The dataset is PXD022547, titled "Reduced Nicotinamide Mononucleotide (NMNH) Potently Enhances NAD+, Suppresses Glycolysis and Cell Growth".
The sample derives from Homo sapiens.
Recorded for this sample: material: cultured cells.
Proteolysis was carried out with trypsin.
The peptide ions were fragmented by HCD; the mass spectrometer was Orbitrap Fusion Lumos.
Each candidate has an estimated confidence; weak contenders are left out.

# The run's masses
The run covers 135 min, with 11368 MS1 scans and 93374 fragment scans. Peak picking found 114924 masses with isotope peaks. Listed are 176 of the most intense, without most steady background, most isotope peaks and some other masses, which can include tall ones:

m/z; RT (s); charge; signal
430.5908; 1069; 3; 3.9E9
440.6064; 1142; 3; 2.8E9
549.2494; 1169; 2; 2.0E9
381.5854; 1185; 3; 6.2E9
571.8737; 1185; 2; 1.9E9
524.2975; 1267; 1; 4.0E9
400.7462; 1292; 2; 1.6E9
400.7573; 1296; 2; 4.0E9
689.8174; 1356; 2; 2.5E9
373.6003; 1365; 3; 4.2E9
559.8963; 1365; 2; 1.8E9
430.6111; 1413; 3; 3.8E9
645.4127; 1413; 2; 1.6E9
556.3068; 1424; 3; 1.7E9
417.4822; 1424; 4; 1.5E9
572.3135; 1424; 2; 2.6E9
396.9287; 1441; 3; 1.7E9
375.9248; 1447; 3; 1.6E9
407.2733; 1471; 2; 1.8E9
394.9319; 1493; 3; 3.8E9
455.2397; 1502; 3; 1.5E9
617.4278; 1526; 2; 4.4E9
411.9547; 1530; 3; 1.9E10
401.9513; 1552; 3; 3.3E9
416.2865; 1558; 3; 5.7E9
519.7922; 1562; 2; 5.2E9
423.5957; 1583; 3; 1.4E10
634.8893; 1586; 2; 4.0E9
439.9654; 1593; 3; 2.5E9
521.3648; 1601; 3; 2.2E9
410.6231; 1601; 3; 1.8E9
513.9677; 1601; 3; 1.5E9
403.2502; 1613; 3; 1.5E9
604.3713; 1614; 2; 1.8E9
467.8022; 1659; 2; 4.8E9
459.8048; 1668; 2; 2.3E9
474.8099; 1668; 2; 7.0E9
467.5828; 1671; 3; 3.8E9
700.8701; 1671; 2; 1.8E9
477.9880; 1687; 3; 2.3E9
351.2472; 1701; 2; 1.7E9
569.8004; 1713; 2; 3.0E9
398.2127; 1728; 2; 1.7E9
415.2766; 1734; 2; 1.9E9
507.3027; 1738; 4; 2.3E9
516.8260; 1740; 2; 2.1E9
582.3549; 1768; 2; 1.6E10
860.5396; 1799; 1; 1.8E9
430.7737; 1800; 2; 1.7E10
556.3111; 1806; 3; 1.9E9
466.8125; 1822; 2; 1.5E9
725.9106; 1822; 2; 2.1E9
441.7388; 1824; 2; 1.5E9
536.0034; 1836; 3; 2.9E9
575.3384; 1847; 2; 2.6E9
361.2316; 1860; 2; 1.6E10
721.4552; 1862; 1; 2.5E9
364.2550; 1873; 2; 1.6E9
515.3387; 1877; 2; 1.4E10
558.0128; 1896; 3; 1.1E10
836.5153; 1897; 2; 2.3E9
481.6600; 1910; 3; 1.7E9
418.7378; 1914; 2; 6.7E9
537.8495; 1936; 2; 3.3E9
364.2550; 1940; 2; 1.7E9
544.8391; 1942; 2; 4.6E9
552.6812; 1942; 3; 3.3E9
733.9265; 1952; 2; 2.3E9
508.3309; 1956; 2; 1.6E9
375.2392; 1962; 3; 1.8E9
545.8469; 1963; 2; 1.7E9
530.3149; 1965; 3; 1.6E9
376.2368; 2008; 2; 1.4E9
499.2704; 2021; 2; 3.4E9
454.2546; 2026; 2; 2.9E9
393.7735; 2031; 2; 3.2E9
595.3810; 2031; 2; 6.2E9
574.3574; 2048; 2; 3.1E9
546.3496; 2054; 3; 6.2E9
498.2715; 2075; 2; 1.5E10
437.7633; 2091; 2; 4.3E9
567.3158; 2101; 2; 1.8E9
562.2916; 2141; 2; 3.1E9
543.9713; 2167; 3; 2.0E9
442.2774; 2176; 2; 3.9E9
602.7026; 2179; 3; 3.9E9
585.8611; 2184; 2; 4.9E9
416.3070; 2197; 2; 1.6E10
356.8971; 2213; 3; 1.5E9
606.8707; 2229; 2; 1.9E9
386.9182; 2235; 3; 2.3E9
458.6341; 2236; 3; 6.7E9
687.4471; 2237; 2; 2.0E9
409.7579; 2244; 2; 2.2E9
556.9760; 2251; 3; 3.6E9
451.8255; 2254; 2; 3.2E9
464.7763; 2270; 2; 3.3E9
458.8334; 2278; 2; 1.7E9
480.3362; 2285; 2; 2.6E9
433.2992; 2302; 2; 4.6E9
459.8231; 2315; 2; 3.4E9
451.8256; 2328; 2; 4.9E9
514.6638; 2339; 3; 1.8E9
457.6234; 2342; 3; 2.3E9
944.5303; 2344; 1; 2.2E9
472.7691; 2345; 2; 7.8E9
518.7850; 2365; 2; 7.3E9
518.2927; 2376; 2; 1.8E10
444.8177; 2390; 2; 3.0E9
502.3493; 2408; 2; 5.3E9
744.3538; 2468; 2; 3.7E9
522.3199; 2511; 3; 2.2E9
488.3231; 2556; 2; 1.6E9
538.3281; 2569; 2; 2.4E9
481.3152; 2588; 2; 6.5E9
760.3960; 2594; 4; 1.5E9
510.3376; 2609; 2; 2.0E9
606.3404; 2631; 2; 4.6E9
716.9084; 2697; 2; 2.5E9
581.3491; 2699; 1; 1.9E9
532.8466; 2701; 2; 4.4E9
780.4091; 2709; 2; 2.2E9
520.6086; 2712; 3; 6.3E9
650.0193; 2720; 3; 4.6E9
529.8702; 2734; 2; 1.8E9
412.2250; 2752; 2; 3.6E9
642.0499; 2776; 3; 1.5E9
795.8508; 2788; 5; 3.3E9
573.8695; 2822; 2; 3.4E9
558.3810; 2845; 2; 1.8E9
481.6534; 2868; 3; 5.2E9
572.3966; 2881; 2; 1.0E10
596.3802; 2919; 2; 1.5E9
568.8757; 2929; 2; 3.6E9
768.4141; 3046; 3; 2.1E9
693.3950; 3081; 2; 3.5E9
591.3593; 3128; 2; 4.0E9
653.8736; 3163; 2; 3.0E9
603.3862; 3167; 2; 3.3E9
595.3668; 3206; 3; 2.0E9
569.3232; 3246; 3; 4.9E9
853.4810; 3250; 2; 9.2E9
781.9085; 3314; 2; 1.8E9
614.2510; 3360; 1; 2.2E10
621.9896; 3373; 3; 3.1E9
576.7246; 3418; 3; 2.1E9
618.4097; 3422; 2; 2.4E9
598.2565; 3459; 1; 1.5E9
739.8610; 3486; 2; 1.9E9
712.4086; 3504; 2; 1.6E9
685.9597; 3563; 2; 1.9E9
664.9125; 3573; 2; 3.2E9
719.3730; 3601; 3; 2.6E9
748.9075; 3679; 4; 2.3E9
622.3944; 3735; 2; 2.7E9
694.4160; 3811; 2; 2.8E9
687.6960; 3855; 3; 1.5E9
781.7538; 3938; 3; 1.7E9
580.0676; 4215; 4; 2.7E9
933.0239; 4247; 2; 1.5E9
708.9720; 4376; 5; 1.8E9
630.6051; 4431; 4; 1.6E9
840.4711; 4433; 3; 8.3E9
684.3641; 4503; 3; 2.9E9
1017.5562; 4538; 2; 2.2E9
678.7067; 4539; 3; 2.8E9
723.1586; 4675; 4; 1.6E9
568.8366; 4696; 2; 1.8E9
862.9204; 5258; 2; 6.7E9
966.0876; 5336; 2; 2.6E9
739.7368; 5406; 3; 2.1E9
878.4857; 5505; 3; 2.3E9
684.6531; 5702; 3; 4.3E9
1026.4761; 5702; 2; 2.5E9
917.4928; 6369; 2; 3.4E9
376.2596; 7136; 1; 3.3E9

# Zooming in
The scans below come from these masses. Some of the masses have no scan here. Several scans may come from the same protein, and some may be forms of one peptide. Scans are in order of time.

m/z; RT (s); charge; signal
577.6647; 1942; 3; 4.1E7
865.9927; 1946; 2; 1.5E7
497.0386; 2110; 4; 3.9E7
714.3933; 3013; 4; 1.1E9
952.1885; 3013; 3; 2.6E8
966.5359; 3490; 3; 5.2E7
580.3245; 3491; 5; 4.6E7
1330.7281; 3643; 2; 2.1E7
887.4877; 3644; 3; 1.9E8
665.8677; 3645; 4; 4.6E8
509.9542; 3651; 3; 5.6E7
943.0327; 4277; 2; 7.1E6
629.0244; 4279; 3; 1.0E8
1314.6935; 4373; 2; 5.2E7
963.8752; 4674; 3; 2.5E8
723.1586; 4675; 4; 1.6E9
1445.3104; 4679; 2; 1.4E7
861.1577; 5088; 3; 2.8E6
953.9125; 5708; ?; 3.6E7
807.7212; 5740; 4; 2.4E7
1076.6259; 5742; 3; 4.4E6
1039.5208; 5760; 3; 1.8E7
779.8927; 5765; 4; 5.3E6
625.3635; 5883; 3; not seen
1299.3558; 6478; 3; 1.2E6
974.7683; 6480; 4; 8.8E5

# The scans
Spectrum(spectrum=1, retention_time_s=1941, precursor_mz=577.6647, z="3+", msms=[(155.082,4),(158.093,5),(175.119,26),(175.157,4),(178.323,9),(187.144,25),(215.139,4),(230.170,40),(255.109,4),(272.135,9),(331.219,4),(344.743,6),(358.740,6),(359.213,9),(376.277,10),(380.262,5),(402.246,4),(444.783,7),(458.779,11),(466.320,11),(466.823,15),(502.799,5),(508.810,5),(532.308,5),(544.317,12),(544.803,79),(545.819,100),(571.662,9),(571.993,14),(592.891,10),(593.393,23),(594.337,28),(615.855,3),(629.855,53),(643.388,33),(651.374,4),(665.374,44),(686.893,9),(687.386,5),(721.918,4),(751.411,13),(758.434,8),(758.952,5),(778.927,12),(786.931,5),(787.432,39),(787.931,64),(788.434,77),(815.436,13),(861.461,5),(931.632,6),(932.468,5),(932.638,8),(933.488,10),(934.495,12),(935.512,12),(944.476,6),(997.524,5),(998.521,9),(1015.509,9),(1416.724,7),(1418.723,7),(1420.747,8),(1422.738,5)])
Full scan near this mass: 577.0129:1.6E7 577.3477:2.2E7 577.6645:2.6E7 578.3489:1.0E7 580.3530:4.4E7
Explained peaks:
| m/z | ion |
|---|---|
| 158.093 | y1-NH3 |
| 175.119 | y1 |
| 230.170 | tag ion |
| 272.135 | y2-NH3 |
| 331.219 | a1 |
| 358.740 | b2++ |
| 359.213 | b1 |
| 402.246 | y3 |
| 458.779 | b4++ |
| 544.317 | y5 |
| 544.803 | b6++ |
| 571.662 | p-H2O+++ |
| 571.993 | p-NH3+++ |
| 594.337 | b7++ |
| 629.855 | b8++ |
| 643.388 | y6 |
| 665.374 | b9++ |
| 686.893 | y11++ |
| 721.918 | b10++ |
| 815.436 | y8 |
| 944.476 | y9 |
| 1015.509 | y10 |
Leading candidate: (+229.16)-EK(+229.16)AEGDVAALNR, 99%
Source protein: Tropomyosin alpha-4 chain (TPM4, P67936)

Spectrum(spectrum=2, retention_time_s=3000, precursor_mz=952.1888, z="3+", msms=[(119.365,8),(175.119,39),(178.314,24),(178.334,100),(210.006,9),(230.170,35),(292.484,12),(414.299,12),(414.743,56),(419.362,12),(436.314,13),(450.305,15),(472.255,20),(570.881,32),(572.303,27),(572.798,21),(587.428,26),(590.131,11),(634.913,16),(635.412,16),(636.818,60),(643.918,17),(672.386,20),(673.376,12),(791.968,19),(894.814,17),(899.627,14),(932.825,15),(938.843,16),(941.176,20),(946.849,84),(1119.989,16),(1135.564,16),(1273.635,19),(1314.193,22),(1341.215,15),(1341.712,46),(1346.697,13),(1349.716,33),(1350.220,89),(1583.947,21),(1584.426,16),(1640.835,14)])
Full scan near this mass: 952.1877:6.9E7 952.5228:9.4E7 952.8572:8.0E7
Explained peaks:
| m/z | ion |
|---|---|
| 175.119 | y1 |
| 230.170 | tag ion |
| 414.743 | y7++ |
| 450.305 | b4++ |
| 472.255 | y8++ |
| 570.881 | b6++ |
| 572.303 | y10++ |
| 587.428 | b1 |
| 634.913 | b7++ |
| 635.412 | b7++ isotope |
| 636.818 | y11++ |
| 672.386 | y6 |
| 791.968 | b10++ |
Leading candidate: (+229.16)-K(+229.16)IQALQQQADEAEDRAQGLQR, 99%
Source protein: Tropomyosin alpha-4 chain (TPM4, P67936)

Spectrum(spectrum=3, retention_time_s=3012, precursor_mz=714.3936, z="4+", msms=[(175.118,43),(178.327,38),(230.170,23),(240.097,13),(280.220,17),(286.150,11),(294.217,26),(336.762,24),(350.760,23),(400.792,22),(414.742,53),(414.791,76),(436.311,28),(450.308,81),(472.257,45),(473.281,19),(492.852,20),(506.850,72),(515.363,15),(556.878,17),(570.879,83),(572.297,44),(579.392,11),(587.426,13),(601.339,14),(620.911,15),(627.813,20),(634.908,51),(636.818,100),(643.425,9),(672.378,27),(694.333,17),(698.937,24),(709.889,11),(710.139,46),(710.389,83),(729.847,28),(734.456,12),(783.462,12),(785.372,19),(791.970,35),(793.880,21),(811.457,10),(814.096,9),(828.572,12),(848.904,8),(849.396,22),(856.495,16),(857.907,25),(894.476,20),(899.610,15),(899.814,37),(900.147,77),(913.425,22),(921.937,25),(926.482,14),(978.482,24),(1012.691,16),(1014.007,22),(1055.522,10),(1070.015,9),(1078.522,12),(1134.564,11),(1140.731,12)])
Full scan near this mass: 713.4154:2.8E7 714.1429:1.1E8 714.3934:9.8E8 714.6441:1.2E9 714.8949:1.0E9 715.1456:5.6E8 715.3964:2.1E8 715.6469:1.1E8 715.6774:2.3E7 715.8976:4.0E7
Same neutral mass as scan 2, at another charge and at about the same time. Shared peaks include that scan's b7++, b10++, y1, y6, y7++, y8++, y10++ and y11++.
Explained peaks:
| m/z | ion |
|---|---|
| 175.118 | y1 |
| 230.170 | tag ion |
| 286.150 | y2-NH3 |
| 294.217 | b1++ |
| 350.760 | b2++ |
| 414.742 | y7++ |
| 414.791 | b3++ |
| 450.308 | b4++ |
| 472.257 | y8++ |
| 473.281 | y4 |
| 506.850 | b5++ |
| 570.879 | b6++ |
| 572.297 | y10++ |
| 587.426 | b1 |
| 601.339 | y5 |
| 627.813 | y11-H2O++ |
| 634.908 | b7++ |
| 636.818 | y11++ |
| 672.378 | y6 |
| 694.333 | y12++ |
| 698.937 | b8++ |
| 709.889 | p-H2O++++ |
| 710.139 | p-NH3++++ |
| 710.389 | p-NH3++++ isotope |
| 729.847 | y13++ |
| 734.456 | b9++ |
| 783.462 | b10-NH3++ |
| 785.372 | y14-NH3++ |
| 791.970 | b10++ |
| 793.880 | y14++ |
| 811.457 | y7-NH3 |
| 828.572 | b3 |
| 848.904 | y15-H2O++ |
| 849.396 | y15-NH3++ |
| 856.495 | b11++ |
| 857.907 | y15++ |
| 899.610 | b4 |
| 913.425 | y16-NH3++ |
| 921.937 | y16++ |
| 926.482 | y8-NH3 |
| 978.482 | y17++ |
| 1012.691 | b5 |
| 1014.007 | y18++ |
| 1055.522 | y9-NH3 |
| 1134.564 | y20++ |
Leading candidate: (+229.16)-K(+229.16)IQALQQQADEAEDRAQGLQR, 99%
Source protein: Tropomyosin alpha-4 chain (TPM4, P67936)

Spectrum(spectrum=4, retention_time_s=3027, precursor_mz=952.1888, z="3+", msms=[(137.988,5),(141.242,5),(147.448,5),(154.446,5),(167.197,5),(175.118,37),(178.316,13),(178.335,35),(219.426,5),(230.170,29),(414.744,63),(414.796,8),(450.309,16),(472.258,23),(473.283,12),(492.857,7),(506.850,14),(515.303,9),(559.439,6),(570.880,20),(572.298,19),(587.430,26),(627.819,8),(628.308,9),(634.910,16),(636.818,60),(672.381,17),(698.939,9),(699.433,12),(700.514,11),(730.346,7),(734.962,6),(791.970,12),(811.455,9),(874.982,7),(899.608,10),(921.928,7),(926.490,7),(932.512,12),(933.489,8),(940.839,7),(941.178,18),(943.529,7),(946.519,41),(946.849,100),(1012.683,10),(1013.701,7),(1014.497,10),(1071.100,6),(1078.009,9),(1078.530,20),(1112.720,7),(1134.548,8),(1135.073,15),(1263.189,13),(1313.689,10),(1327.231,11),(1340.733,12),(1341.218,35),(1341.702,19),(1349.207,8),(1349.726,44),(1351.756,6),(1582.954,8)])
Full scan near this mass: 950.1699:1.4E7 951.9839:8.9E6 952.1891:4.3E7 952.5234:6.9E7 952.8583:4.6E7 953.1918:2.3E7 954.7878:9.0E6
Same precursor as scan 2 and at about the same time. Shared peaks include scan 2's b7++, b10++, y1, y6, y7++, y8++, y10++ and y11++.
Explained peaks:
| m/z | ion |
|---|---|
| 175.118 | y1 |
| 230.170 | tag ion |
| 414.744 | y7++ |
| 414.796 | b3++ |
| 450.309 | b4++ |
| 472.258 | y8++ |
| 473.283 | y4 |
| 506.850 | b5++ |
| 559.439 | a1 |
| 570.880 | b6++ |
| 572.298 | y10++ |
| 587.430 | b1 |
| 627.819 | y11-H2O++ |
| 628.308 | y11-NH3++ |
| 634.910 | b7++ |
| 636.818 | y11++ |
| 672.381 | y6 |
| 698.939 | b8++ |
| 700.514 | b2 |
| 791.970 | b10++ |
| 811.455 | y7-NH3 |
| 899.608 | b4 |
| 921.928 | y16++ |
| 926.490 | y8-NH3 |
| 946.519 | p-NH3+++ |
| 946.849 | p-NH3+++ isotope |
| 1012.683 | b5 |
| 1340.733 | b20++ |
Leading candidate: (+229.16)-K(+229.16)IQALQQQADEAEDRAQGLQR, 99%
Source protein: Tropomyosin alpha-4 chain (TPM4, P67936)

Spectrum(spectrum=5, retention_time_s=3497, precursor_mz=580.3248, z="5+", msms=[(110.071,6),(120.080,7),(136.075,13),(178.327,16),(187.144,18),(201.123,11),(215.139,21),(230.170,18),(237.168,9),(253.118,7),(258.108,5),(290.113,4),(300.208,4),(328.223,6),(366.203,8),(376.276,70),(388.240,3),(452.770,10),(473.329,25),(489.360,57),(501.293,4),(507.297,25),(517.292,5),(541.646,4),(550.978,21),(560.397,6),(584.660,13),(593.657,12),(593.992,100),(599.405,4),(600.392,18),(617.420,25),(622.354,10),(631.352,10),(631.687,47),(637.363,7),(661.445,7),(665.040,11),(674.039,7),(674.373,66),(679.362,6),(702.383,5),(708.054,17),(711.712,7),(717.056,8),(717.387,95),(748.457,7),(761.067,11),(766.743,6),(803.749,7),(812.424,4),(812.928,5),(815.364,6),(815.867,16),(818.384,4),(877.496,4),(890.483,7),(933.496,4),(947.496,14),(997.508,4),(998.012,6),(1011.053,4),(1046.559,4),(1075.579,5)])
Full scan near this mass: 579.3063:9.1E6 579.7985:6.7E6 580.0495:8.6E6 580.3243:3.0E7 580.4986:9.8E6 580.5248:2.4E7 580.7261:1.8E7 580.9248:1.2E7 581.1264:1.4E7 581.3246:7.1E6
Explained peaks:
| m/z | ion |
|---|---|
| 230.170 | tag ion |
| 258.108 | QE internal |
| 376.276 | y1 |
| 452.770 | b4++ |
| 489.360 | y2 |
| 507.297 | b7+++ |
| 517.292 | b5++ |
| 550.978 | b8+++ |
| 593.992 | b9+++ |
| 599.405 | y3-H2O |
| 600.392 | y3-NH3 |
| 617.420 | y3 |
| 622.354 | y11+++ |
| 631.687 | b10+++ |
| 674.373 | b11+++ |
| 717.387 | b12+++ |
| 748.457 | y4 |
| 761.067 | b13+++ |
| 803.749 | b14+++ |
| 877.496 | y5 |
| 890.483 | b9++ |
| 1011.053 | b11++ |
| 1075.579 | b12++ |
Leading candidate: (+229.16)-AMK(+229.16)DEEK(+229.16)MELQEMQLK(+229.16), 50%; (+229.16)-AMK(+229.16)DEEK(+229.16)MEIQEMQLK(+229.16), 50%
Source protein: Tropomyosin alpha-4 chain (TPM4, P67936) (or a close relative)

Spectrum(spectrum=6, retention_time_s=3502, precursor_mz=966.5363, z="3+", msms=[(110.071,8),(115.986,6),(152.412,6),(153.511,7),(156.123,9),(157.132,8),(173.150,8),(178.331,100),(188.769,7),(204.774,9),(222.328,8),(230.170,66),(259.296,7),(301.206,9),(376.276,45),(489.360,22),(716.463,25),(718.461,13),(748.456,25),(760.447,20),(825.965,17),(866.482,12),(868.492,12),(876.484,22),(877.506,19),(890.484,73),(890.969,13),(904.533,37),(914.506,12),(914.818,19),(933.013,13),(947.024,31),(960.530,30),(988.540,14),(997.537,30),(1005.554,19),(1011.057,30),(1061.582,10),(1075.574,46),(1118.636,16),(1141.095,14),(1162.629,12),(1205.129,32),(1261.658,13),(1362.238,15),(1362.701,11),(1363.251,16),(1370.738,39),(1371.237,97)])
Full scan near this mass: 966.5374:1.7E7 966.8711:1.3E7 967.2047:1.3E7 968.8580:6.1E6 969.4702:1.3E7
Explained peaks:
| m/z | ion |
|---|---|
| 230.170 | tag ion |
| 301.206 | b1 |
| 376.276 | y1 |
| 489.360 | y2 |
| 748.456 | y4 |
| 760.447 | b7++ |
| 825.965 | b8++ |
| 868.492 | y10++ |
| 877.506 | y5 |
| 890.484 | b9++ |
| 904.533 | b4 |
| 933.013 | y11++ |
| 947.024 | b10++ |
| 960.530 | p-H2O+++ |
| 988.540 | y6-NH3 |
| 997.537 | y12++ |
| 1005.554 | y6 |
| 1011.057 | b11++ |
| 1075.574 | b12++ |
| 1118.636 | y7 |
| 1141.095 | b13++ |
| 1162.629 | b6 |
| 1205.129 | b14++ |
| 1261.658 | b15++ |
Leading candidate: (+229.16)-AMK(+229.16)DEEK(+229.16)MELQEMQLK(+229.16), 50%; (+229.16)-AMK(+229.16)DEEK(+229.16)MEIQEMQLK(+229.16), 50%
Source protein: Tropomyosin alpha-4 chain (TPM4, P67936) (or a close relative)

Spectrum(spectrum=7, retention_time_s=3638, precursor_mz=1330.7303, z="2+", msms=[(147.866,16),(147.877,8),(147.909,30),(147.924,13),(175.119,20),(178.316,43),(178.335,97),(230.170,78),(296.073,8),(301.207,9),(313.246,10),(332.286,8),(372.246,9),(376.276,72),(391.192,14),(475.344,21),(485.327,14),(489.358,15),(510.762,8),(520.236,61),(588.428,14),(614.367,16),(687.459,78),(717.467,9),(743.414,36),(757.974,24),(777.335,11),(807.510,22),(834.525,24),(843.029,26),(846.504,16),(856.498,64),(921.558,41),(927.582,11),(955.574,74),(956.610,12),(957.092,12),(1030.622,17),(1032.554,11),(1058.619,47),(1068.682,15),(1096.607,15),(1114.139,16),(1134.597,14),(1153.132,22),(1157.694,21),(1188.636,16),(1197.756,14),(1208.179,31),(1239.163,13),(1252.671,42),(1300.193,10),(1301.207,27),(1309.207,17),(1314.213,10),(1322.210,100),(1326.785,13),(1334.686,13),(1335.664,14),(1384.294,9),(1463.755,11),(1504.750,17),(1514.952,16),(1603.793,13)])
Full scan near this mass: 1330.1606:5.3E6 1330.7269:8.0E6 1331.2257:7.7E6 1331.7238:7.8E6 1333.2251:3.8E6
Explained peaks:
| m/z | ion |
|---|---|
| 175.119 | y1 |
| 230.170 | tag ion |
| 391.192 | y3 |
| 520.236 | y4 |
| 777.335 | y7 |
| 1068.682 | b8 |
| 1134.597 | y8 |
| 1197.756 | b9 |
| 1322.210 | p-NH3++ |
| 1326.785 | b10 |
| 1334.686 | y10 |
Leading candidate: LATALQK(+229.16)LEEAEK(+229.16)AADESER, 90%
Source protein: Tropomyosin alpha-4 chain (TPM4, P67936) (or a close relative)

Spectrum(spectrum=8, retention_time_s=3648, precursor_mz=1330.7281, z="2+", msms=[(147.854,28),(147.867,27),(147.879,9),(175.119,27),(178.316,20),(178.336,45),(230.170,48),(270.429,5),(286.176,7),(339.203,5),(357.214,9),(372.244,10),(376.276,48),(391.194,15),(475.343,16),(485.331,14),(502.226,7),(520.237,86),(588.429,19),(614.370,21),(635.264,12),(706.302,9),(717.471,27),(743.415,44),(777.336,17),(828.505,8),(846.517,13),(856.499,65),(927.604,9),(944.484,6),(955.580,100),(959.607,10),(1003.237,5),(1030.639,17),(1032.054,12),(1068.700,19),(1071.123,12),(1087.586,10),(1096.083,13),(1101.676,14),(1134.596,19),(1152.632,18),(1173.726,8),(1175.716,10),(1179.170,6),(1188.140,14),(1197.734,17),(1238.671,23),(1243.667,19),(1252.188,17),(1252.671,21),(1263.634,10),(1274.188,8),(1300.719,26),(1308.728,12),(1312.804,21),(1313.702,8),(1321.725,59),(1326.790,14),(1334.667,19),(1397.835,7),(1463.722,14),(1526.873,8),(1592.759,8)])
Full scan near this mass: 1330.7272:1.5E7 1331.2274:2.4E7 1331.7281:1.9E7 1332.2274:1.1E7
Same precursor as scan 7 and at about the same time. Shared peaks include scan 7's b9, b10, y1, y3, y4, y7, y8 and y10.
Explained peaks:
| m/z | ion |
|---|---|
| 175.119 | y1 |
| 230.170 | tag ion |
| 286.176 | b3 |
| 339.203 | b4-H2O |
| 357.214 | b4 |
| 391.194 | y3 |
| 502.226 | y4-H2O |
| 520.237 | y4 |
| 635.264 | y5 |
| 706.302 | y6 |
| 777.336 | y7 |
| 1032.054 | y14++ |
| 1068.700 | b8 |
| 1071.123 | b16++ |
| 1087.586 | y15-NH3++ |
| 1096.083 | y15++ |
| 1134.596 | y8 |
| 1152.632 | y16++ |
| 1179.170 | b18++ |
| 1188.140 | y17++ |
| 1197.734 | b9 |
| 1238.671 | y18++ |
| 1243.667 | b19++ |
| 1263.634 | y9 |
| 1274.188 | y19++ |
| 1321.725 | p-H2O++ |
| 1326.790 | b10 |
| 1334.667 | y10 |
| 1397.835 | b11 |
| 1463.722 | y11 |
| 1526.873 | b12 |
| 1592.759 | y12 |
Leading candidate: LATALQK(+229.16)LEEAEK(+229.16)AADESER, 99%
Source protein: Tropomyosin alpha-4 chain (TPM4, P67936) (or a close relative)

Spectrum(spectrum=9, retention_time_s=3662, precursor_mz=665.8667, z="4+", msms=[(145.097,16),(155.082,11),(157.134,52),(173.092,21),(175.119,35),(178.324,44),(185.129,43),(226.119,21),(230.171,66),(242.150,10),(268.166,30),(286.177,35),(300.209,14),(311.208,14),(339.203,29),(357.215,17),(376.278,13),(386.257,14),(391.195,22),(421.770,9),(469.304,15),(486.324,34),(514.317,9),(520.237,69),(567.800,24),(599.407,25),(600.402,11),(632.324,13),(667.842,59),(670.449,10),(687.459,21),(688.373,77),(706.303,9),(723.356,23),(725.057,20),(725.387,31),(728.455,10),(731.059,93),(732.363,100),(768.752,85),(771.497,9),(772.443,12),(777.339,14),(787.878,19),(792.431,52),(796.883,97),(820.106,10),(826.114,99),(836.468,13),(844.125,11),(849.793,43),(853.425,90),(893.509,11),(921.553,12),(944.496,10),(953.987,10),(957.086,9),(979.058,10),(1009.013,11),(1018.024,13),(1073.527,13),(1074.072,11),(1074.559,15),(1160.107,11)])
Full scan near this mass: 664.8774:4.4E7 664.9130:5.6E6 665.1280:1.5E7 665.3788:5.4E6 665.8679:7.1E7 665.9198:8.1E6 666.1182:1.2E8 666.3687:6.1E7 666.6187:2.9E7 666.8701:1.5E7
The same neutral mass as scan 8, at another charge and at about the same time. The peaks in common include scan 8's b3, b4, y1, y3, y4, y6 and y7.
Explained peaks:
| m/z | ion |
|---|---|
| 145.097 | AT-CO internal |
| 155.082 | AT-H2O internal |
| 157.134 | a2 |
| 173.092 | AT internal |
| 175.119 | y1 |
| 185.129 | b2 |
| 230.171 | tag ion |
| 242.150 | LQ internal |
| 268.166 | b3-H2O |
| 286.177 | b3 |
| 339.203 | b4-H2O |
| 357.215 | b4 |
| 391.195 | y3 |
| 469.304 | b7-H2O++ |
| 486.324 | QK(+229.16) internal |
| 520.237 | y4 |
| 567.800 | y8++ |
| 599.407 | LQK(+229.16) internal |
| 632.324 | y9++ |
| 667.842 | y10++ |
| 670.449 | ALQK(+229.16) internal |
| 688.373 | y14+++ |
| 706.303 | y6 |
| 723.356 | y11-H2O++ |
| 728.455 | QK(+229.16)LE internal |
| 731.059 | y15+++ |
| 732.363 | y11++ |
| 768.752 | y16+++ |
| 777.339 | y7 |
| 787.878 | y12-H2O++ |
| 792.431 | y17+++ |
| 796.883 | y12++ |
| 826.114 | y18+++ |
| 849.793 | y19+++ |
| 853.425 | y13++ |
Leading candidate: LATALQK(+229.16)LEEAEK(+229.16)AADESER, 99%
Source protein: Tropomyosin alpha-4 chain (TPM4, P67936) (or a close relative)

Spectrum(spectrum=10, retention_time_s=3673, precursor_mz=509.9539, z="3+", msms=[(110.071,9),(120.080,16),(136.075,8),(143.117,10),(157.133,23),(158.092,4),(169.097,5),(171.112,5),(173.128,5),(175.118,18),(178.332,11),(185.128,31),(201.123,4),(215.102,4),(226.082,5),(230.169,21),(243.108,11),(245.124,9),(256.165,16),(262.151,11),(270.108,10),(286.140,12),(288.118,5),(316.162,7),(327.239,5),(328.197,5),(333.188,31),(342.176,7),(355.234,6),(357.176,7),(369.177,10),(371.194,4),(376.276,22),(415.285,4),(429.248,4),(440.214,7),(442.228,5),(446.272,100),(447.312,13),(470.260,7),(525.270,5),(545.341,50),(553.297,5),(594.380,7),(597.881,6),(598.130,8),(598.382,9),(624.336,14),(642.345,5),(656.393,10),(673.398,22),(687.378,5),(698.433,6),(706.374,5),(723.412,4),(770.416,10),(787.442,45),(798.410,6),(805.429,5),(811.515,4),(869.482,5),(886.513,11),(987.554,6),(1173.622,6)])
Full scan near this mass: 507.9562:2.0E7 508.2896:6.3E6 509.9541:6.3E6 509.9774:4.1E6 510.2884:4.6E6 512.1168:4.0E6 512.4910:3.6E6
Explained peaks:
| m/z | ion |
|---|---|
| 120.080 | F immonium |
| 230.169 | tag ion |
| 376.276 | y1 |
| 447.312 | y2 |
| 545.341 | b3 |
| 594.380 | y3 |
| 723.412 | y4 |
| 805.429 | b5 |
Leading candidate: (+229.16)-TTLEMEFAK(+229.16), 65%
Source protein: Rho GTPase-activating protein 45 (ARHGAP45, Q92619), if the peptide is right

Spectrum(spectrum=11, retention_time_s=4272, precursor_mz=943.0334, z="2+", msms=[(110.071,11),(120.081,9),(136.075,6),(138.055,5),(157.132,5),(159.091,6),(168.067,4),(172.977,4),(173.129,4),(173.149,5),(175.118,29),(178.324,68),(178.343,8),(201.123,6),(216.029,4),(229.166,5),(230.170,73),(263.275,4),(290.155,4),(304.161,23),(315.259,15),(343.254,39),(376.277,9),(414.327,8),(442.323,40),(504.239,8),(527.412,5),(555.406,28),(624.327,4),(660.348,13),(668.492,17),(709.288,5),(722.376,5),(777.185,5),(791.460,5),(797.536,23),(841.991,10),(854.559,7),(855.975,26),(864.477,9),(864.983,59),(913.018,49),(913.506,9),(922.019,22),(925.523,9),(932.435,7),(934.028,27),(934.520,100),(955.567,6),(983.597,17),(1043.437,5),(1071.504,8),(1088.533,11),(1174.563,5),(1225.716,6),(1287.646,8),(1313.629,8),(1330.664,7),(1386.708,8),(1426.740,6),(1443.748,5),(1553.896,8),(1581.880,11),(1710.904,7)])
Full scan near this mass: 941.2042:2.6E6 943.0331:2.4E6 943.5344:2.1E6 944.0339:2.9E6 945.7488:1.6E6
Explained peaks:
| m/z | ion |
|---|---|
| 175.118 | y1 |
| 230.170 | tag ion |
| 304.161 | y2 |
| 315.259 | a1 |
| 343.254 | b1 |
| 414.327 | a2 |
| 442.323 | b2 |
| 504.239 | y4 |
| 527.412 | a3 |
| 555.406 | b3 |
| 660.348 | y5 |
| 668.492 | b4 |
| 722.376 | y12++ |
| 791.460 | b12++ |
| 797.536 | b5 |
| 854.559 | b6 |
| 855.975 | b13++ |
| 934.028 | p-H2O++ |
| 934.520 | p-NH3++ |
| 983.597 | b7 |
| 1071.504 | y9-NH3 |
| 1088.533 | y9 |
| 1225.716 | b9 |
| 1313.629 | y11-NH3 |
| 1330.664 | y11 |
| 1426.740 | y12-NH3 |
| 1443.748 | y12 |
| 1581.880 | b12 |
Leading candidate: (+229.16)-LVILEGELERAEER, 99%
Source protein: Tropomyosin alpha-4 chain (TPM4, P67936)

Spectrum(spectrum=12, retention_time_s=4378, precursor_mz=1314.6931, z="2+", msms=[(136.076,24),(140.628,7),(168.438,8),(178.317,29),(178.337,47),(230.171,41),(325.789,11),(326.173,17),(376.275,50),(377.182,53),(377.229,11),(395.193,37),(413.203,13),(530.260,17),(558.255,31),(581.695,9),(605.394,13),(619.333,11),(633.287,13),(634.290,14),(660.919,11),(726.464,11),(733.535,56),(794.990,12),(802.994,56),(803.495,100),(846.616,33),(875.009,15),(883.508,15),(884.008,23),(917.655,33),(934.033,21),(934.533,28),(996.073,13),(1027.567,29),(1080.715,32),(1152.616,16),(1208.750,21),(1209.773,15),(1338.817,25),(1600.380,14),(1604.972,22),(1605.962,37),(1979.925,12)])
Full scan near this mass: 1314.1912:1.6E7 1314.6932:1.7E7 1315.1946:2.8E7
Explained peaks: none made
Leading candidate: none found

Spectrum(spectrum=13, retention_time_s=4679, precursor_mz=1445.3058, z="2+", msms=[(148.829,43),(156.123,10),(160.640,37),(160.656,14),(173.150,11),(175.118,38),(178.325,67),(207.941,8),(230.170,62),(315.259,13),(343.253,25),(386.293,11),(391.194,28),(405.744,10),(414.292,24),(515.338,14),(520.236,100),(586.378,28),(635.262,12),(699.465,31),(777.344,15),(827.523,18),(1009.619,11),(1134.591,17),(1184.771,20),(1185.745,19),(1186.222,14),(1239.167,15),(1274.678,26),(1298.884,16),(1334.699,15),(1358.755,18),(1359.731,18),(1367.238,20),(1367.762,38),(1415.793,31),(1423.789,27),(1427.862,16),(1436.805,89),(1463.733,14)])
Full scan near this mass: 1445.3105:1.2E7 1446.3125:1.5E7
Against scan 7, the neutral mass is about 229.15 Da heavier. Shared peaks include scan 7's y1, y3, y4, y7, y8 and y10.
Explained peaks:
| m/z | ion |
|---|---|
| 175.118 | y1 |
| 230.170 | tag ion |
| 315.259 | a1 |
| 343.253 | b1 |
| 386.293 | a2 |
| 391.194 | y3 |
| 414.292 | b2 |
| 515.338 | b3 |
| 520.236 | y4 |
| 586.378 | b4 |
| 635.262 | y5 |
| 699.465 | b5 |
| 777.344 | y7 |
| 827.523 | b6 |
| 1134.591 | y8 |
| 1184.771 | b7 |
| 1334.699 | y10 |
| 1436.805 | p-NH3++ |
| 1463.733 | y11 |
Leading candidate: (+229.16)-LATALQK(+229.16)LEEAEK(+229.16)AADESER, 99%
Source protein: Tropomyosin alpha-4 chain (TPM4, P67936) (or a close relative)

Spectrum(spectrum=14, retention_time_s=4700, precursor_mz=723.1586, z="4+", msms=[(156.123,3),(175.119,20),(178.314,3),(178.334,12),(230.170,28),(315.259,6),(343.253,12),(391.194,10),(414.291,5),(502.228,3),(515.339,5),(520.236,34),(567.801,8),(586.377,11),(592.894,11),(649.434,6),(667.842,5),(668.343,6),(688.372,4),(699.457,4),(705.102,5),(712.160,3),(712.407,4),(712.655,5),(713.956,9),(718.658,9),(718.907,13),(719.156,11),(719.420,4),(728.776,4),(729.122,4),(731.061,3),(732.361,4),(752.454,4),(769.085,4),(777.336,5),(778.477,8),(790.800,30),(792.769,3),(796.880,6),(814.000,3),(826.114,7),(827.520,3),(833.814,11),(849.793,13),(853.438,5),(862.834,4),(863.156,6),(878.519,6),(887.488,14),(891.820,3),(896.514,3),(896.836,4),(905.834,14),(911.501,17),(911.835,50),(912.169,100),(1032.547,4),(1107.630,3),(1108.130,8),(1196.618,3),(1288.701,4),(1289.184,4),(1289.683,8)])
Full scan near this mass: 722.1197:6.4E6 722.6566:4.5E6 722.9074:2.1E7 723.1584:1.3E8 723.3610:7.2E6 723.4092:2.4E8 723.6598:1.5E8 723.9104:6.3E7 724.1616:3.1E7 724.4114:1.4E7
The same neutral mass as scan 13, at another charge and at about the same time. The peaks in common include that scan's b3, b4, b5, b6, y1, y3, y4 and y7.
Explained peaks:
| m/z | ion |
|---|---|
| 175.119 | y1 |
| 230.170 | tag ion |
| 315.259 | a1 |
| 343.253 | b1 |
| 391.194 | y3 |
| 414.291 | b2 |
| 502.228 | y4-H2O |
| 515.339 | b3 |
| 520.236 | y4 |
| 567.801 | y8++ |
| 586.377 | b4 |
| 592.894 | b7++ |
| 649.434 | b8++ |
| 667.842 | y10++ |
| 668.343 | y10++ isotope |
| 688.372 | y14+++ |
| 699.457 | b5 |
| 705.102 | b13+++ |
| 713.956 | b9++ |
| 718.658 | p-H2O++++ |
| 718.907 | p-NH3++++ |
| 719.156 | p-NH3++++ isotope |
| 728.776 | b14+++ |
| 731.061 | y15+++ |
| 732.361 | y11++ |
| 752.454 | b15+++ |
| 777.336 | y7 |
| 778.477 | b10++ |
| 790.800 | b16+++ |
| 796.880 | y12++ |
| 814.000 | b11++ |
| 826.114 | y18+++ |
| 827.520 | b6 |
| 833.814 | b17+++ |
| 849.793 | y19+++ |
| 878.519 | b12++ |
| 905.834 | b19+++ |
Leading candidate: (+229.16)-LATALQK(+229.16)LEEAEK(+229.16)AADESER, 99%
Source protein: Tropomyosin alpha-4 chain (TPM4, P67936) (or a close relative)

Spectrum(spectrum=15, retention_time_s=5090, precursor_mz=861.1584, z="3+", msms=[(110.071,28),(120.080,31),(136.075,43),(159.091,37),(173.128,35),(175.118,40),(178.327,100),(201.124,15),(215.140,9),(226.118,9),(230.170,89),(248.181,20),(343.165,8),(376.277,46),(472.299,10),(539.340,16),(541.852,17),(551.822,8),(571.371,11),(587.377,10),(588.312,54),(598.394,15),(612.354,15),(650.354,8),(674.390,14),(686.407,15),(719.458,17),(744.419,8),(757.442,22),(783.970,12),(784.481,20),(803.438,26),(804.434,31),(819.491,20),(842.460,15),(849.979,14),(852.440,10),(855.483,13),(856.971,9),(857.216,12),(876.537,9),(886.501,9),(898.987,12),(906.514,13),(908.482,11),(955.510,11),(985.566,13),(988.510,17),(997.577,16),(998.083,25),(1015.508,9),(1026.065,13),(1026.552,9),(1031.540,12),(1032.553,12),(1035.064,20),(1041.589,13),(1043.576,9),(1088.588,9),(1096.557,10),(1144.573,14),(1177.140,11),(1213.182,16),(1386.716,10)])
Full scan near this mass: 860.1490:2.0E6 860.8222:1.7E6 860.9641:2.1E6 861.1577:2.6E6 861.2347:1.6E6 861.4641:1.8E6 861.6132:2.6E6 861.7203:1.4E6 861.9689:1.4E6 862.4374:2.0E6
Explained peaks:
| m/z | ion |
|---|---|
| 175.118 | y1 |
| 230.170 | tag ion |
| 343.165 | y6-H2O++ |
| 541.852 | b6++ |
| 588.312 | y5 |
| 598.394 | b7++ |
| 612.354 | b4 |
| 719.458 | b9++ |
| 783.970 | b10++ |
| 819.491 | b11++ |
| 855.483 | p-NH3+++ |
| 985.566 | y15++ |
| 997.577 | b14++ |
| 998.083 | b14++ isotope |
| 1015.508 | y9 |
| 1144.573 | y10 |
Leading candidate: (+229.16)-PAVDK(+229.16)LLLEEALQDSPQTR, 90%
Source protein: DCC-interacting protein 13-beta (APPL2, Q8NEU8)

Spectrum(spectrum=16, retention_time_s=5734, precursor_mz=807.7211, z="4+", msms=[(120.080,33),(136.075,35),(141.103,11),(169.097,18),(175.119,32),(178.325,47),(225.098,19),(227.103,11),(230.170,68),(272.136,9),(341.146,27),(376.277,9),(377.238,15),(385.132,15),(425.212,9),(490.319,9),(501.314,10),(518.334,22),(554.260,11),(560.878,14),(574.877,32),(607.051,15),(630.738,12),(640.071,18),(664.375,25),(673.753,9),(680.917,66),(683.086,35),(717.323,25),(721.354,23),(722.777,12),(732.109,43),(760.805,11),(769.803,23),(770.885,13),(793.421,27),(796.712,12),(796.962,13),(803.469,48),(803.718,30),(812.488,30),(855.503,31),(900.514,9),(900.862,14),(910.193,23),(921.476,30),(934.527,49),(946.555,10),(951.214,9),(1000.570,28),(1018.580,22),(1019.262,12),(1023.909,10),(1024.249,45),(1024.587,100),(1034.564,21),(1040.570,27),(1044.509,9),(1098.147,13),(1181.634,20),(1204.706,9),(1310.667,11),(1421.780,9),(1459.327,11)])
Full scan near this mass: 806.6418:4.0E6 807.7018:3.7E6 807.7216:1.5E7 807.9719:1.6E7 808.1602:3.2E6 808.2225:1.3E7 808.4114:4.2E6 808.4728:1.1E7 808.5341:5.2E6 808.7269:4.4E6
Explained peaks:
| m/z | ion |
|---|---|
| 120.080 | F immonium |
| 136.075 | Y immonium |
| 175.119 | y1 |
| 230.170 | tag ion |
| 272.136 | y2-NH3 |
| 377.238 | b1 |
| 490.319 | b2 |
| 501.314 | y4 |
| 518.334 | b5++ |
| 574.877 | b6++ |
| 607.051 | b10+++ |
| 640.071 | b11+++ |
| 664.375 | y5 |
| 680.917 | b8++ |
| 683.086 | b12+++ |
| 732.109 | b13+++ |
| 769.803 | b14+++ |
| 793.421 | y6 |
| 803.469 | p-NH3++++ |
| 803.718 | p-NH3++++ isotope |
| 812.488 | b15+++ |
| 855.503 | b16+++ |
| 921.476 | y7 |
| 934.527 | y13++ |
| 951.214 | y20+++ |
| 1018.580 | b20+++ |
| 1034.564 | y8 |
| 1040.570 | y15++ |
| 1181.634 | y9 |
| 1310.667 | y10 |
Leading candidate: (+229.16)-FISTK(+229.16)LPDK(+229.16)TVEFLQEYIVNR, 99%
Source protein: A-kinase anchor protein 8 (AKAP8, O43823)

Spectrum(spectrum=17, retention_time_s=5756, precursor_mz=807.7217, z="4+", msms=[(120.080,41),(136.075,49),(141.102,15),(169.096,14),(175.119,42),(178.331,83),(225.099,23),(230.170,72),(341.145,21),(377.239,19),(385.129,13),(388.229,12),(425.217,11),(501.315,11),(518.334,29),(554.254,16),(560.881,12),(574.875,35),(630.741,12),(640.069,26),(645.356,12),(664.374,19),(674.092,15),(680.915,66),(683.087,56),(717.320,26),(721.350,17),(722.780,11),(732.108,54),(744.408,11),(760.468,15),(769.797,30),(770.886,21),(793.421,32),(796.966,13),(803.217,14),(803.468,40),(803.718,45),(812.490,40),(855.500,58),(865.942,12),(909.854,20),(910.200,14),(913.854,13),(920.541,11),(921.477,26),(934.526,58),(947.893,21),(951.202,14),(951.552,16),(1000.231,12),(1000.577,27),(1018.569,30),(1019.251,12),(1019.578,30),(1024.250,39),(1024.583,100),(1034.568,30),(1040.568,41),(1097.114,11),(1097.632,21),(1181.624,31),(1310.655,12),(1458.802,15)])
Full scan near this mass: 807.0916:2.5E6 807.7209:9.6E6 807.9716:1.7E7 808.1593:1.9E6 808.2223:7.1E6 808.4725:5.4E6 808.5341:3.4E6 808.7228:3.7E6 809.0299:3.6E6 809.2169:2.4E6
Same precursor as scan 16 and at about the same time. The peaks in common include that scan's y6, y7, y8, y9, y10, y13++, y15++ and y20+++.
Explained peaks:
| m/z | ion |
|---|---|
| 120.080 | F immonium |
| 136.075 | Y immonium |
| 175.119 | y1 |
| 230.170 | tag ion |
| 377.239 | b1 |
| 388.229 | y3 |
| 501.315 | y4 |
| 518.334 | b5++ |
| 574.875 | b6++ |
| 640.069 | b11+++ |
| 664.374 | y5 |
| 680.915 | b8++ |
| 683.087 | b12+++ |
| 732.108 | b13+++ |
| 769.797 | b14+++ |
| 793.421 | y6 |
| 803.217 | p-H2O++++ |
| 803.468 | p-NH3++++ |
| 803.718 | p-NH3++++ isotope |
| 812.490 | b15+++ |
| 855.500 | b16+++ |
| 909.854 | b17+++ |
| 921.477 | y7 |
| 934.526 | y13++ |
| 951.202 | y20+++ |
| 1018.569 | b20+++ |
| 1034.568 | y8 |
| 1040.568 | y15++ |
| 1097.114 | y16++ |
| 1181.624 | y9 |
| 1310.655 | y10 |
Leading candidate: (+229.16)-FISTK(+229.16)LPDK(+229.16)TVEFLQEYIVNR, 99%
Source protein: A-kinase anchor protein 8 (AKAP8, O43823)

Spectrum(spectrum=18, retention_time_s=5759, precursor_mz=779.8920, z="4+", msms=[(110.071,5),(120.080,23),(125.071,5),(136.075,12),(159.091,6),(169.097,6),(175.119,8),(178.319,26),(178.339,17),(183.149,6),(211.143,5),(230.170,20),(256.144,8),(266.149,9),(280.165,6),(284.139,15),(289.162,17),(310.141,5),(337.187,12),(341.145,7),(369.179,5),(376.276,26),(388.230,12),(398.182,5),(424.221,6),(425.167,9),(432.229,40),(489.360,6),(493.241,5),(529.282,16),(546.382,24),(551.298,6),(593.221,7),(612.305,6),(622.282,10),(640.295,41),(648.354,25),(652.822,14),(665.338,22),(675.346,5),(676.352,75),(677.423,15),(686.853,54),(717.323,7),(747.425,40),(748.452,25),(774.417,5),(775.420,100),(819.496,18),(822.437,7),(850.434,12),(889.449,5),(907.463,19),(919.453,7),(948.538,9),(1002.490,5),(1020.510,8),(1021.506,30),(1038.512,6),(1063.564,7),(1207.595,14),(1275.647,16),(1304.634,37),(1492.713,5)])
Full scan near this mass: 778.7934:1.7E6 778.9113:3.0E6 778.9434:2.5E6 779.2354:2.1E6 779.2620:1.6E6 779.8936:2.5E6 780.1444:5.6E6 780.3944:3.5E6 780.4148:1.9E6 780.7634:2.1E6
Explained peaks:
| m/z | ion |
|---|---|
| 120.080 | F immonium |
| 136.075 | Y immonium |
| 159.091 | W immonium |
| 169.097 | PA internal |
| 175.119 | y1 |
| 183.149 | PL-CO internal |
| 211.143 | PL internal |
| 230.170 | tag ion |
| 256.144 | PW-CO internal |
| 266.149 | PPA internal |
| 284.139 | PW internal |
| 289.162 | y3 |
| 337.187 | PPAA internal |
| 388.230 | y4 |
| 398.182 | PWN internal |
| 424.221 | PPAAS internal |
| 432.229 | b2 |
| 529.282 | b3 |
| 551.298 | y5 |
| 648.354 | a4 |
| 652.822 | y11++ |
| 665.338 | y6 |
| 676.352 | b4 |
| 747.425 | a5 |
| 775.420 | b5 |
| 889.449 | y8-H2O |
| 907.463 | y8 |
| 1021.506 | y9 |
| 1207.595 | y10 |
| 1304.634 | y11 |
| 1492.713 | y13 |
Leading candidate: (+229.16)-SDPFVPPAASSEPLSTPWNELNYVGGR, 99%
Source protein: A-kinase anchor protein 8 (AKAP8, O43823)

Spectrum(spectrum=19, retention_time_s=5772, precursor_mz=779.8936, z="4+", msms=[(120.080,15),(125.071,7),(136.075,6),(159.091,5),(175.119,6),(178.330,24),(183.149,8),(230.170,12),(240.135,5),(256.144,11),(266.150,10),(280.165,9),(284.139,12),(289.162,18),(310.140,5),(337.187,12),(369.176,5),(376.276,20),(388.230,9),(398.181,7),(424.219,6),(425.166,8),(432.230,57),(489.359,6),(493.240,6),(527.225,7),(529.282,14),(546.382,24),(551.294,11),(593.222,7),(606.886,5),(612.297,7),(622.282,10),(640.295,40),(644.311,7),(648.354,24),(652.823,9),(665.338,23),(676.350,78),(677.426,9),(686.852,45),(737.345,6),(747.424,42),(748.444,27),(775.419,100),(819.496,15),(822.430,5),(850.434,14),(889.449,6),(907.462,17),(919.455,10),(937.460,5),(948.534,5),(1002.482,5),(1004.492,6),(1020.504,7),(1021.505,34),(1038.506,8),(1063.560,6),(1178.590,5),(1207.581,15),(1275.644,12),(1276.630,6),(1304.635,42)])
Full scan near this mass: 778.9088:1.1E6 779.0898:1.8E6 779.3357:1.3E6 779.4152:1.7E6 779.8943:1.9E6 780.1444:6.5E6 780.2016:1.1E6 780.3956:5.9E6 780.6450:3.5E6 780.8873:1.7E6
The same precursor as scan 18 and at about the same time. The peaks in common include scan 18's y4, y5, y6, y8, y9, y10, y11 and y11++.
Explained peaks:
| m/z | ion |
|---|---|
| 120.080 | F immonium |
| 136.075 | Y immonium |
| 159.091 | W immonium |
| 175.119 | y1 |
| 230.170 | tag ion |
| 240.135 | PAA internal |
| 256.144 | PW-CO internal |
| 266.150 | PPA internal |
| 284.139 | PW internal |
| 289.162 | y3 |
| 337.187 | PPAA internal |
| 388.230 | y4 |
| 398.181 | PWN internal |
| 424.219 | PPAAS internal |
| 432.230 | b2 |
| 527.225 | PWNE internal |
| 529.282 | b3 |
| 551.294 | y5 |
| 644.311 | y11-NH3++ |
| 648.354 | a4 |
| 652.823 | y11++ |
| 665.338 | y6 |
| 676.350 | b4 |
| 747.424 | a5 |
| 775.419 | b5 |
| 889.449 | y8-H2O |
| 907.462 | y8 |
| 1021.505 | y9 |
| 1207.581 | y10 |
| 1304.635 | y11 |
Leading candidate: (+229.16)-SDPFVPPAASSEPLSTPWNELNYVGGR, 99%
Source protein: A-kinase anchor protein 8 (AKAP8, O43823)

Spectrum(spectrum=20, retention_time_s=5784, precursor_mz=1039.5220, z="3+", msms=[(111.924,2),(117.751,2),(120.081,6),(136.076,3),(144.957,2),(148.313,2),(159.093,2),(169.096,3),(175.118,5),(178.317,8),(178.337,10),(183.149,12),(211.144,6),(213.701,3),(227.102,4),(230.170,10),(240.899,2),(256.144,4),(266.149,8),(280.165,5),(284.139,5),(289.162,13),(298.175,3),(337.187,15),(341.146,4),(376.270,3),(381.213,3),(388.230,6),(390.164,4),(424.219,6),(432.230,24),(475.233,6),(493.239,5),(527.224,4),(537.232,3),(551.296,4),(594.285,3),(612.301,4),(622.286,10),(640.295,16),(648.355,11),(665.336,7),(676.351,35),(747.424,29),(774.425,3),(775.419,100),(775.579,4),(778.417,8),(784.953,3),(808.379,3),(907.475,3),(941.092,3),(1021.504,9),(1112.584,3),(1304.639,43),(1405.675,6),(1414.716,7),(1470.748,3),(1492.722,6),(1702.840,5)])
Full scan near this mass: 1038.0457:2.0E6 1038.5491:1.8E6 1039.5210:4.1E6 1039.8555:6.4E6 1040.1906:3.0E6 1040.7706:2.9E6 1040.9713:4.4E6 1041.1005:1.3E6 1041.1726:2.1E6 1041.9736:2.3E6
The same neutral mass as scan 19, at another charge and at about the same time. Shared peaks include scan 19's y1, y3, y4, y5, y6, y8, y9 and y11.
Explained peaks:
| m/z | ion |
|---|---|
| 120.081 | F immonium |
| 136.076 | Y immonium |
| 159.093 | W immonium |
| 169.096 | PA internal |
| 175.118 | y1 |
| 183.149 | PL-CO internal |
| 211.144 | PL internal |
| 227.102 | EP internal |
| 230.170 | tag ion |
| 256.144 | PW-CO internal |
| 266.149 | PPA internal |
| 280.165 | PLS-H2O internal |
| 284.139 | PW internal |
| 289.162 | y3 |
| 298.175 | PLS internal |
| 337.187 | PPAA internal |
| 388.230 | y4 |
| 424.219 | PPAAS internal |
| 432.230 | b2 |
| 527.224 | PWNE internal |
| 551.296 | y5 |
| 648.355 | a4 |
| 665.336 | y6 |
| 676.351 | b4 |
| 747.424 | a5 |
| 775.419 | b5 |
| 778.417 | y7 |
| 907.475 | y8 |
| 1021.504 | y9 |
| 1304.639 | y11 |
| 1405.675 | y12 |
| 1414.716 | b12 |
| 1492.722 | y13 |
| 1702.840 | y15 |
Leading candidate: (+229.16)-SDPFVPPAASSEPLSTPWNELNYVGGR, 99%
Source protein: A-kinase anchor protein 8 (AKAP8, O43823)

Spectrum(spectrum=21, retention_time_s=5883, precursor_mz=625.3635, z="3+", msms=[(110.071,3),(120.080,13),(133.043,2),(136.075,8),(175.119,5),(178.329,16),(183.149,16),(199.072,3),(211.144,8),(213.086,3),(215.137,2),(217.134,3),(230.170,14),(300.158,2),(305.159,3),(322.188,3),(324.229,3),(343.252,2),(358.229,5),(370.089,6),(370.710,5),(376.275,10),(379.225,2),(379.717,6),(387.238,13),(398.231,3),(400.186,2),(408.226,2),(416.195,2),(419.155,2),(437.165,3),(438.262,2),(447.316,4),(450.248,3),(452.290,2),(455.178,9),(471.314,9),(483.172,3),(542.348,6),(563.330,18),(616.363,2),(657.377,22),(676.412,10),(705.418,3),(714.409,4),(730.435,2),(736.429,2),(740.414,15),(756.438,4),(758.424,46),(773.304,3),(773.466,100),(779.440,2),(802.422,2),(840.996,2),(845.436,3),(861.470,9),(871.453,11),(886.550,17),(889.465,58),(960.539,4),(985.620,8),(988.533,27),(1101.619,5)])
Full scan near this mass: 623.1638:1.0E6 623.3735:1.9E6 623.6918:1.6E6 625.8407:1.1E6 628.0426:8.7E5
Explained peaks:
| m/z | ion |
|---|---|
| 120.080 | F immonium |
| 175.119 | y1 |
| 183.149 | LP-CO internal |
| 211.144 | LP internal |
| 230.170 | tag ion |
| 300.158 | LAD internal |
| 305.159 | y2-NH3 |
| 322.188 | y2 |
| 324.229 | LPI internal |
| 358.229 | b1 |
| 387.238 | y6++ |
| 450.248 | y3 |
| 452.290 | PIIQ internal |
| 471.314 | b2 |
| 542.348 | b3 |
| 563.330 | y4 |
| 657.377 | b4 |
| 676.412 | y5 |
| 730.435 | a5 |
| 740.414 | b5-H2O |
| 756.438 | y6-NH3 |
| 758.424 | b5 |
| 773.466 | y6 |
| 861.470 | a6 |
| 871.453 | b6-H2O |
| 886.550 | y7 |
| 889.465 | b6 |
| 960.539 | a7 |
| 985.620 | y8 |
| 988.533 | b7 |
| 1101.619 | b8 |
Leading candidate: (+229.16)-QLADTMVLPIIQFR, 99%
Source protein: DCC-interacting protein 13-beta (APPL2, Q8NEU8)

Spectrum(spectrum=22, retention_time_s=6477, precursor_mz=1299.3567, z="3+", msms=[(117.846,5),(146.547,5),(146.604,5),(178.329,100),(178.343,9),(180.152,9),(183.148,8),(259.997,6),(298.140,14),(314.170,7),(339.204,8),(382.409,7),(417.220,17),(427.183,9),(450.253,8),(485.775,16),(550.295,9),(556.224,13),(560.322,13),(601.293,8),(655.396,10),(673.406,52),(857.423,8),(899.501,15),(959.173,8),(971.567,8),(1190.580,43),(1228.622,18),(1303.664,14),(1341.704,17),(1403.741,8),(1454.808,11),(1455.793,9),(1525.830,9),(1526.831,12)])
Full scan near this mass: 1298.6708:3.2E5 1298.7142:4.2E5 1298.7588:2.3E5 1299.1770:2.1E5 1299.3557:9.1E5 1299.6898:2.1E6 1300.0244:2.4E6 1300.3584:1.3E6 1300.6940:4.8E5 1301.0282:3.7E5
Explained peaks:
| m/z | ion |
|---|---|
| 298.140 | PEA internal |
| 339.204 | PIQ internal |
| 417.220 | y3 |
| 427.183 | PEAE internal |
| 556.224 | PEAEE internal |
| 560.322 | b4 |
| 601.293 | PIQFD internal |
| 655.396 | b5-H2O |
| 673.406 | b5 |
| 899.501 | b7 |
| 1190.580 | y10 |
| 1228.622 | b10 |
| 1303.664 | y11 |
| 1341.704 | b11 |
| 1525.830 | b13 |
| 1526.831 | b13 isotope |
Leading candidate: (+229.16)-ATASLPEAEELIAPGTPIQFDIVLPATEFLDQNR, 90%
Source protein: DCC-interacting protein 13-beta (APPL2, Q8NEU8)

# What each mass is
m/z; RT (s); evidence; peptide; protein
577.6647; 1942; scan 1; (+229.16)-EK(+229.16)AEGDVAALNR; TPM4
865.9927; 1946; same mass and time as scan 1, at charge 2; (+229.16)-EK(+229.16)AEGDVAALNR; TPM4
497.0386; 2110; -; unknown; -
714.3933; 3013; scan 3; (+229.16)-K(+229.16)IQALQQQADEAEDRAQGLQR; TPM4
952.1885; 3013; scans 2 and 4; (+229.16)-K(+229.16)IQALQQQADEAEDRAQGLQR; TPM4
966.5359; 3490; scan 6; (+229.16)-AMK(+229.16)DEEK(+229.16)MELQEMQLK(+229.16) (I or L uncertain); TPM4 (or a close relative)
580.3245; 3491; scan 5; (+229.16)-AMK(+229.16)DEEK(+229.16)MELQEMQLK(+229.16) (I or L uncertain); TPM4 (or a close relative)
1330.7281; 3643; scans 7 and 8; LATALQK(+229.16)LEEAEK(+229.16)AADESER; TPM4 (or a close relative)
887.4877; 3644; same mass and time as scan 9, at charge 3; LATALQK(+229.16)LEEAEK(+229.16)AADESER; TPM4 (or a close relative)
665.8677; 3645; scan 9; LATALQK(+229.16)LEEAEK(+229.16)AADESER; TPM4 (or a close relative)
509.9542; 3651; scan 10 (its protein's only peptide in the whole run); (+229.16)-TTLEMEFAK(+229.16) (uncertain); ARHGAP45, if the peptide is right (rests on one peptide)
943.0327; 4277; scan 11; (+229.16)-LVILEGELERAEER; TPM4
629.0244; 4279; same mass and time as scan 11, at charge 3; (+229.16)-LVILEGELERAEER; TPM4
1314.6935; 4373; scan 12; unknown; -
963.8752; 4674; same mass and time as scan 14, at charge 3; (+229.16)-LATALQK(+229.16)LEEAEK(+229.16)AADESER; TPM4 (or a close relative)
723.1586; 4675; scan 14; (+229.16)-LATALQK(+229.16)LEEAEK(+229.16)AADESER; TPM4 (or a close relative)
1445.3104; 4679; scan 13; (+229.16)-LATALQK(+229.16)LEEAEK(+229.16)AADESER; TPM4 (or a close relative)
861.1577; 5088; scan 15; (+229.16)-PAVDK(+229.16)LLLEEALQDSPQTR; APPL2
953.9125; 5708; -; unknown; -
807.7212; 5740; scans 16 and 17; (+229.16)-FISTK(+229.16)LPDK(+229.16)TVEFLQEYIVNR; AKAP8
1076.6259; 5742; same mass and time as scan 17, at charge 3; (+229.16)-FISTK(+229.16)LPDK(+229.16)TVEFLQEYIVNR; AKAP8
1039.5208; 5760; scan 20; (+229.16)-SDPFVPPAASSEPLSTPWNELNYVGGR; AKAP8
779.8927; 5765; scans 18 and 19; (+229.16)-SDPFVPPAASSEPLSTPWNELNYVGGR; AKAP8
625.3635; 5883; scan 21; (+229.16)-QLADTMVLPIIQFR; APPL2
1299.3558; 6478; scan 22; (+229.16)-ATASLPEAEELIAPGTPIQFDIVLPATEFLDQNR; APPL2
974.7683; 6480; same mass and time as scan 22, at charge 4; (+229.16)-ATASLPEAEELIAPGTPIQFDIVLPATEFLDQNR; APPL2

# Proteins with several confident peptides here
- Scans 1, 2, 3, 4, 5, 6, 7, 8, 9, 11, 13 and 14: 5 peptides of Tropomyosin alpha-4 chain (TPM4, P67936). These scans cover residues 13-33, 43-54, 70-89, 98-113 and 133-146 of its 248 residues. 2 of the peptides could also come from a close relative.
- Scans 15, 21 and 22: 3 peptides of DCC-interacting protein 13-beta (APPL2, Q8NEU8). These scans cover residues 2-20, 106-119 and 433-466 of its 664 residues.
- Scans 16, 17, 18, 19 and 20: 2 peptides of A-kinase anchor protein 8 (AKAP8, O43823). These scans cover residues 207-233 and 420-440 of its 692 residues.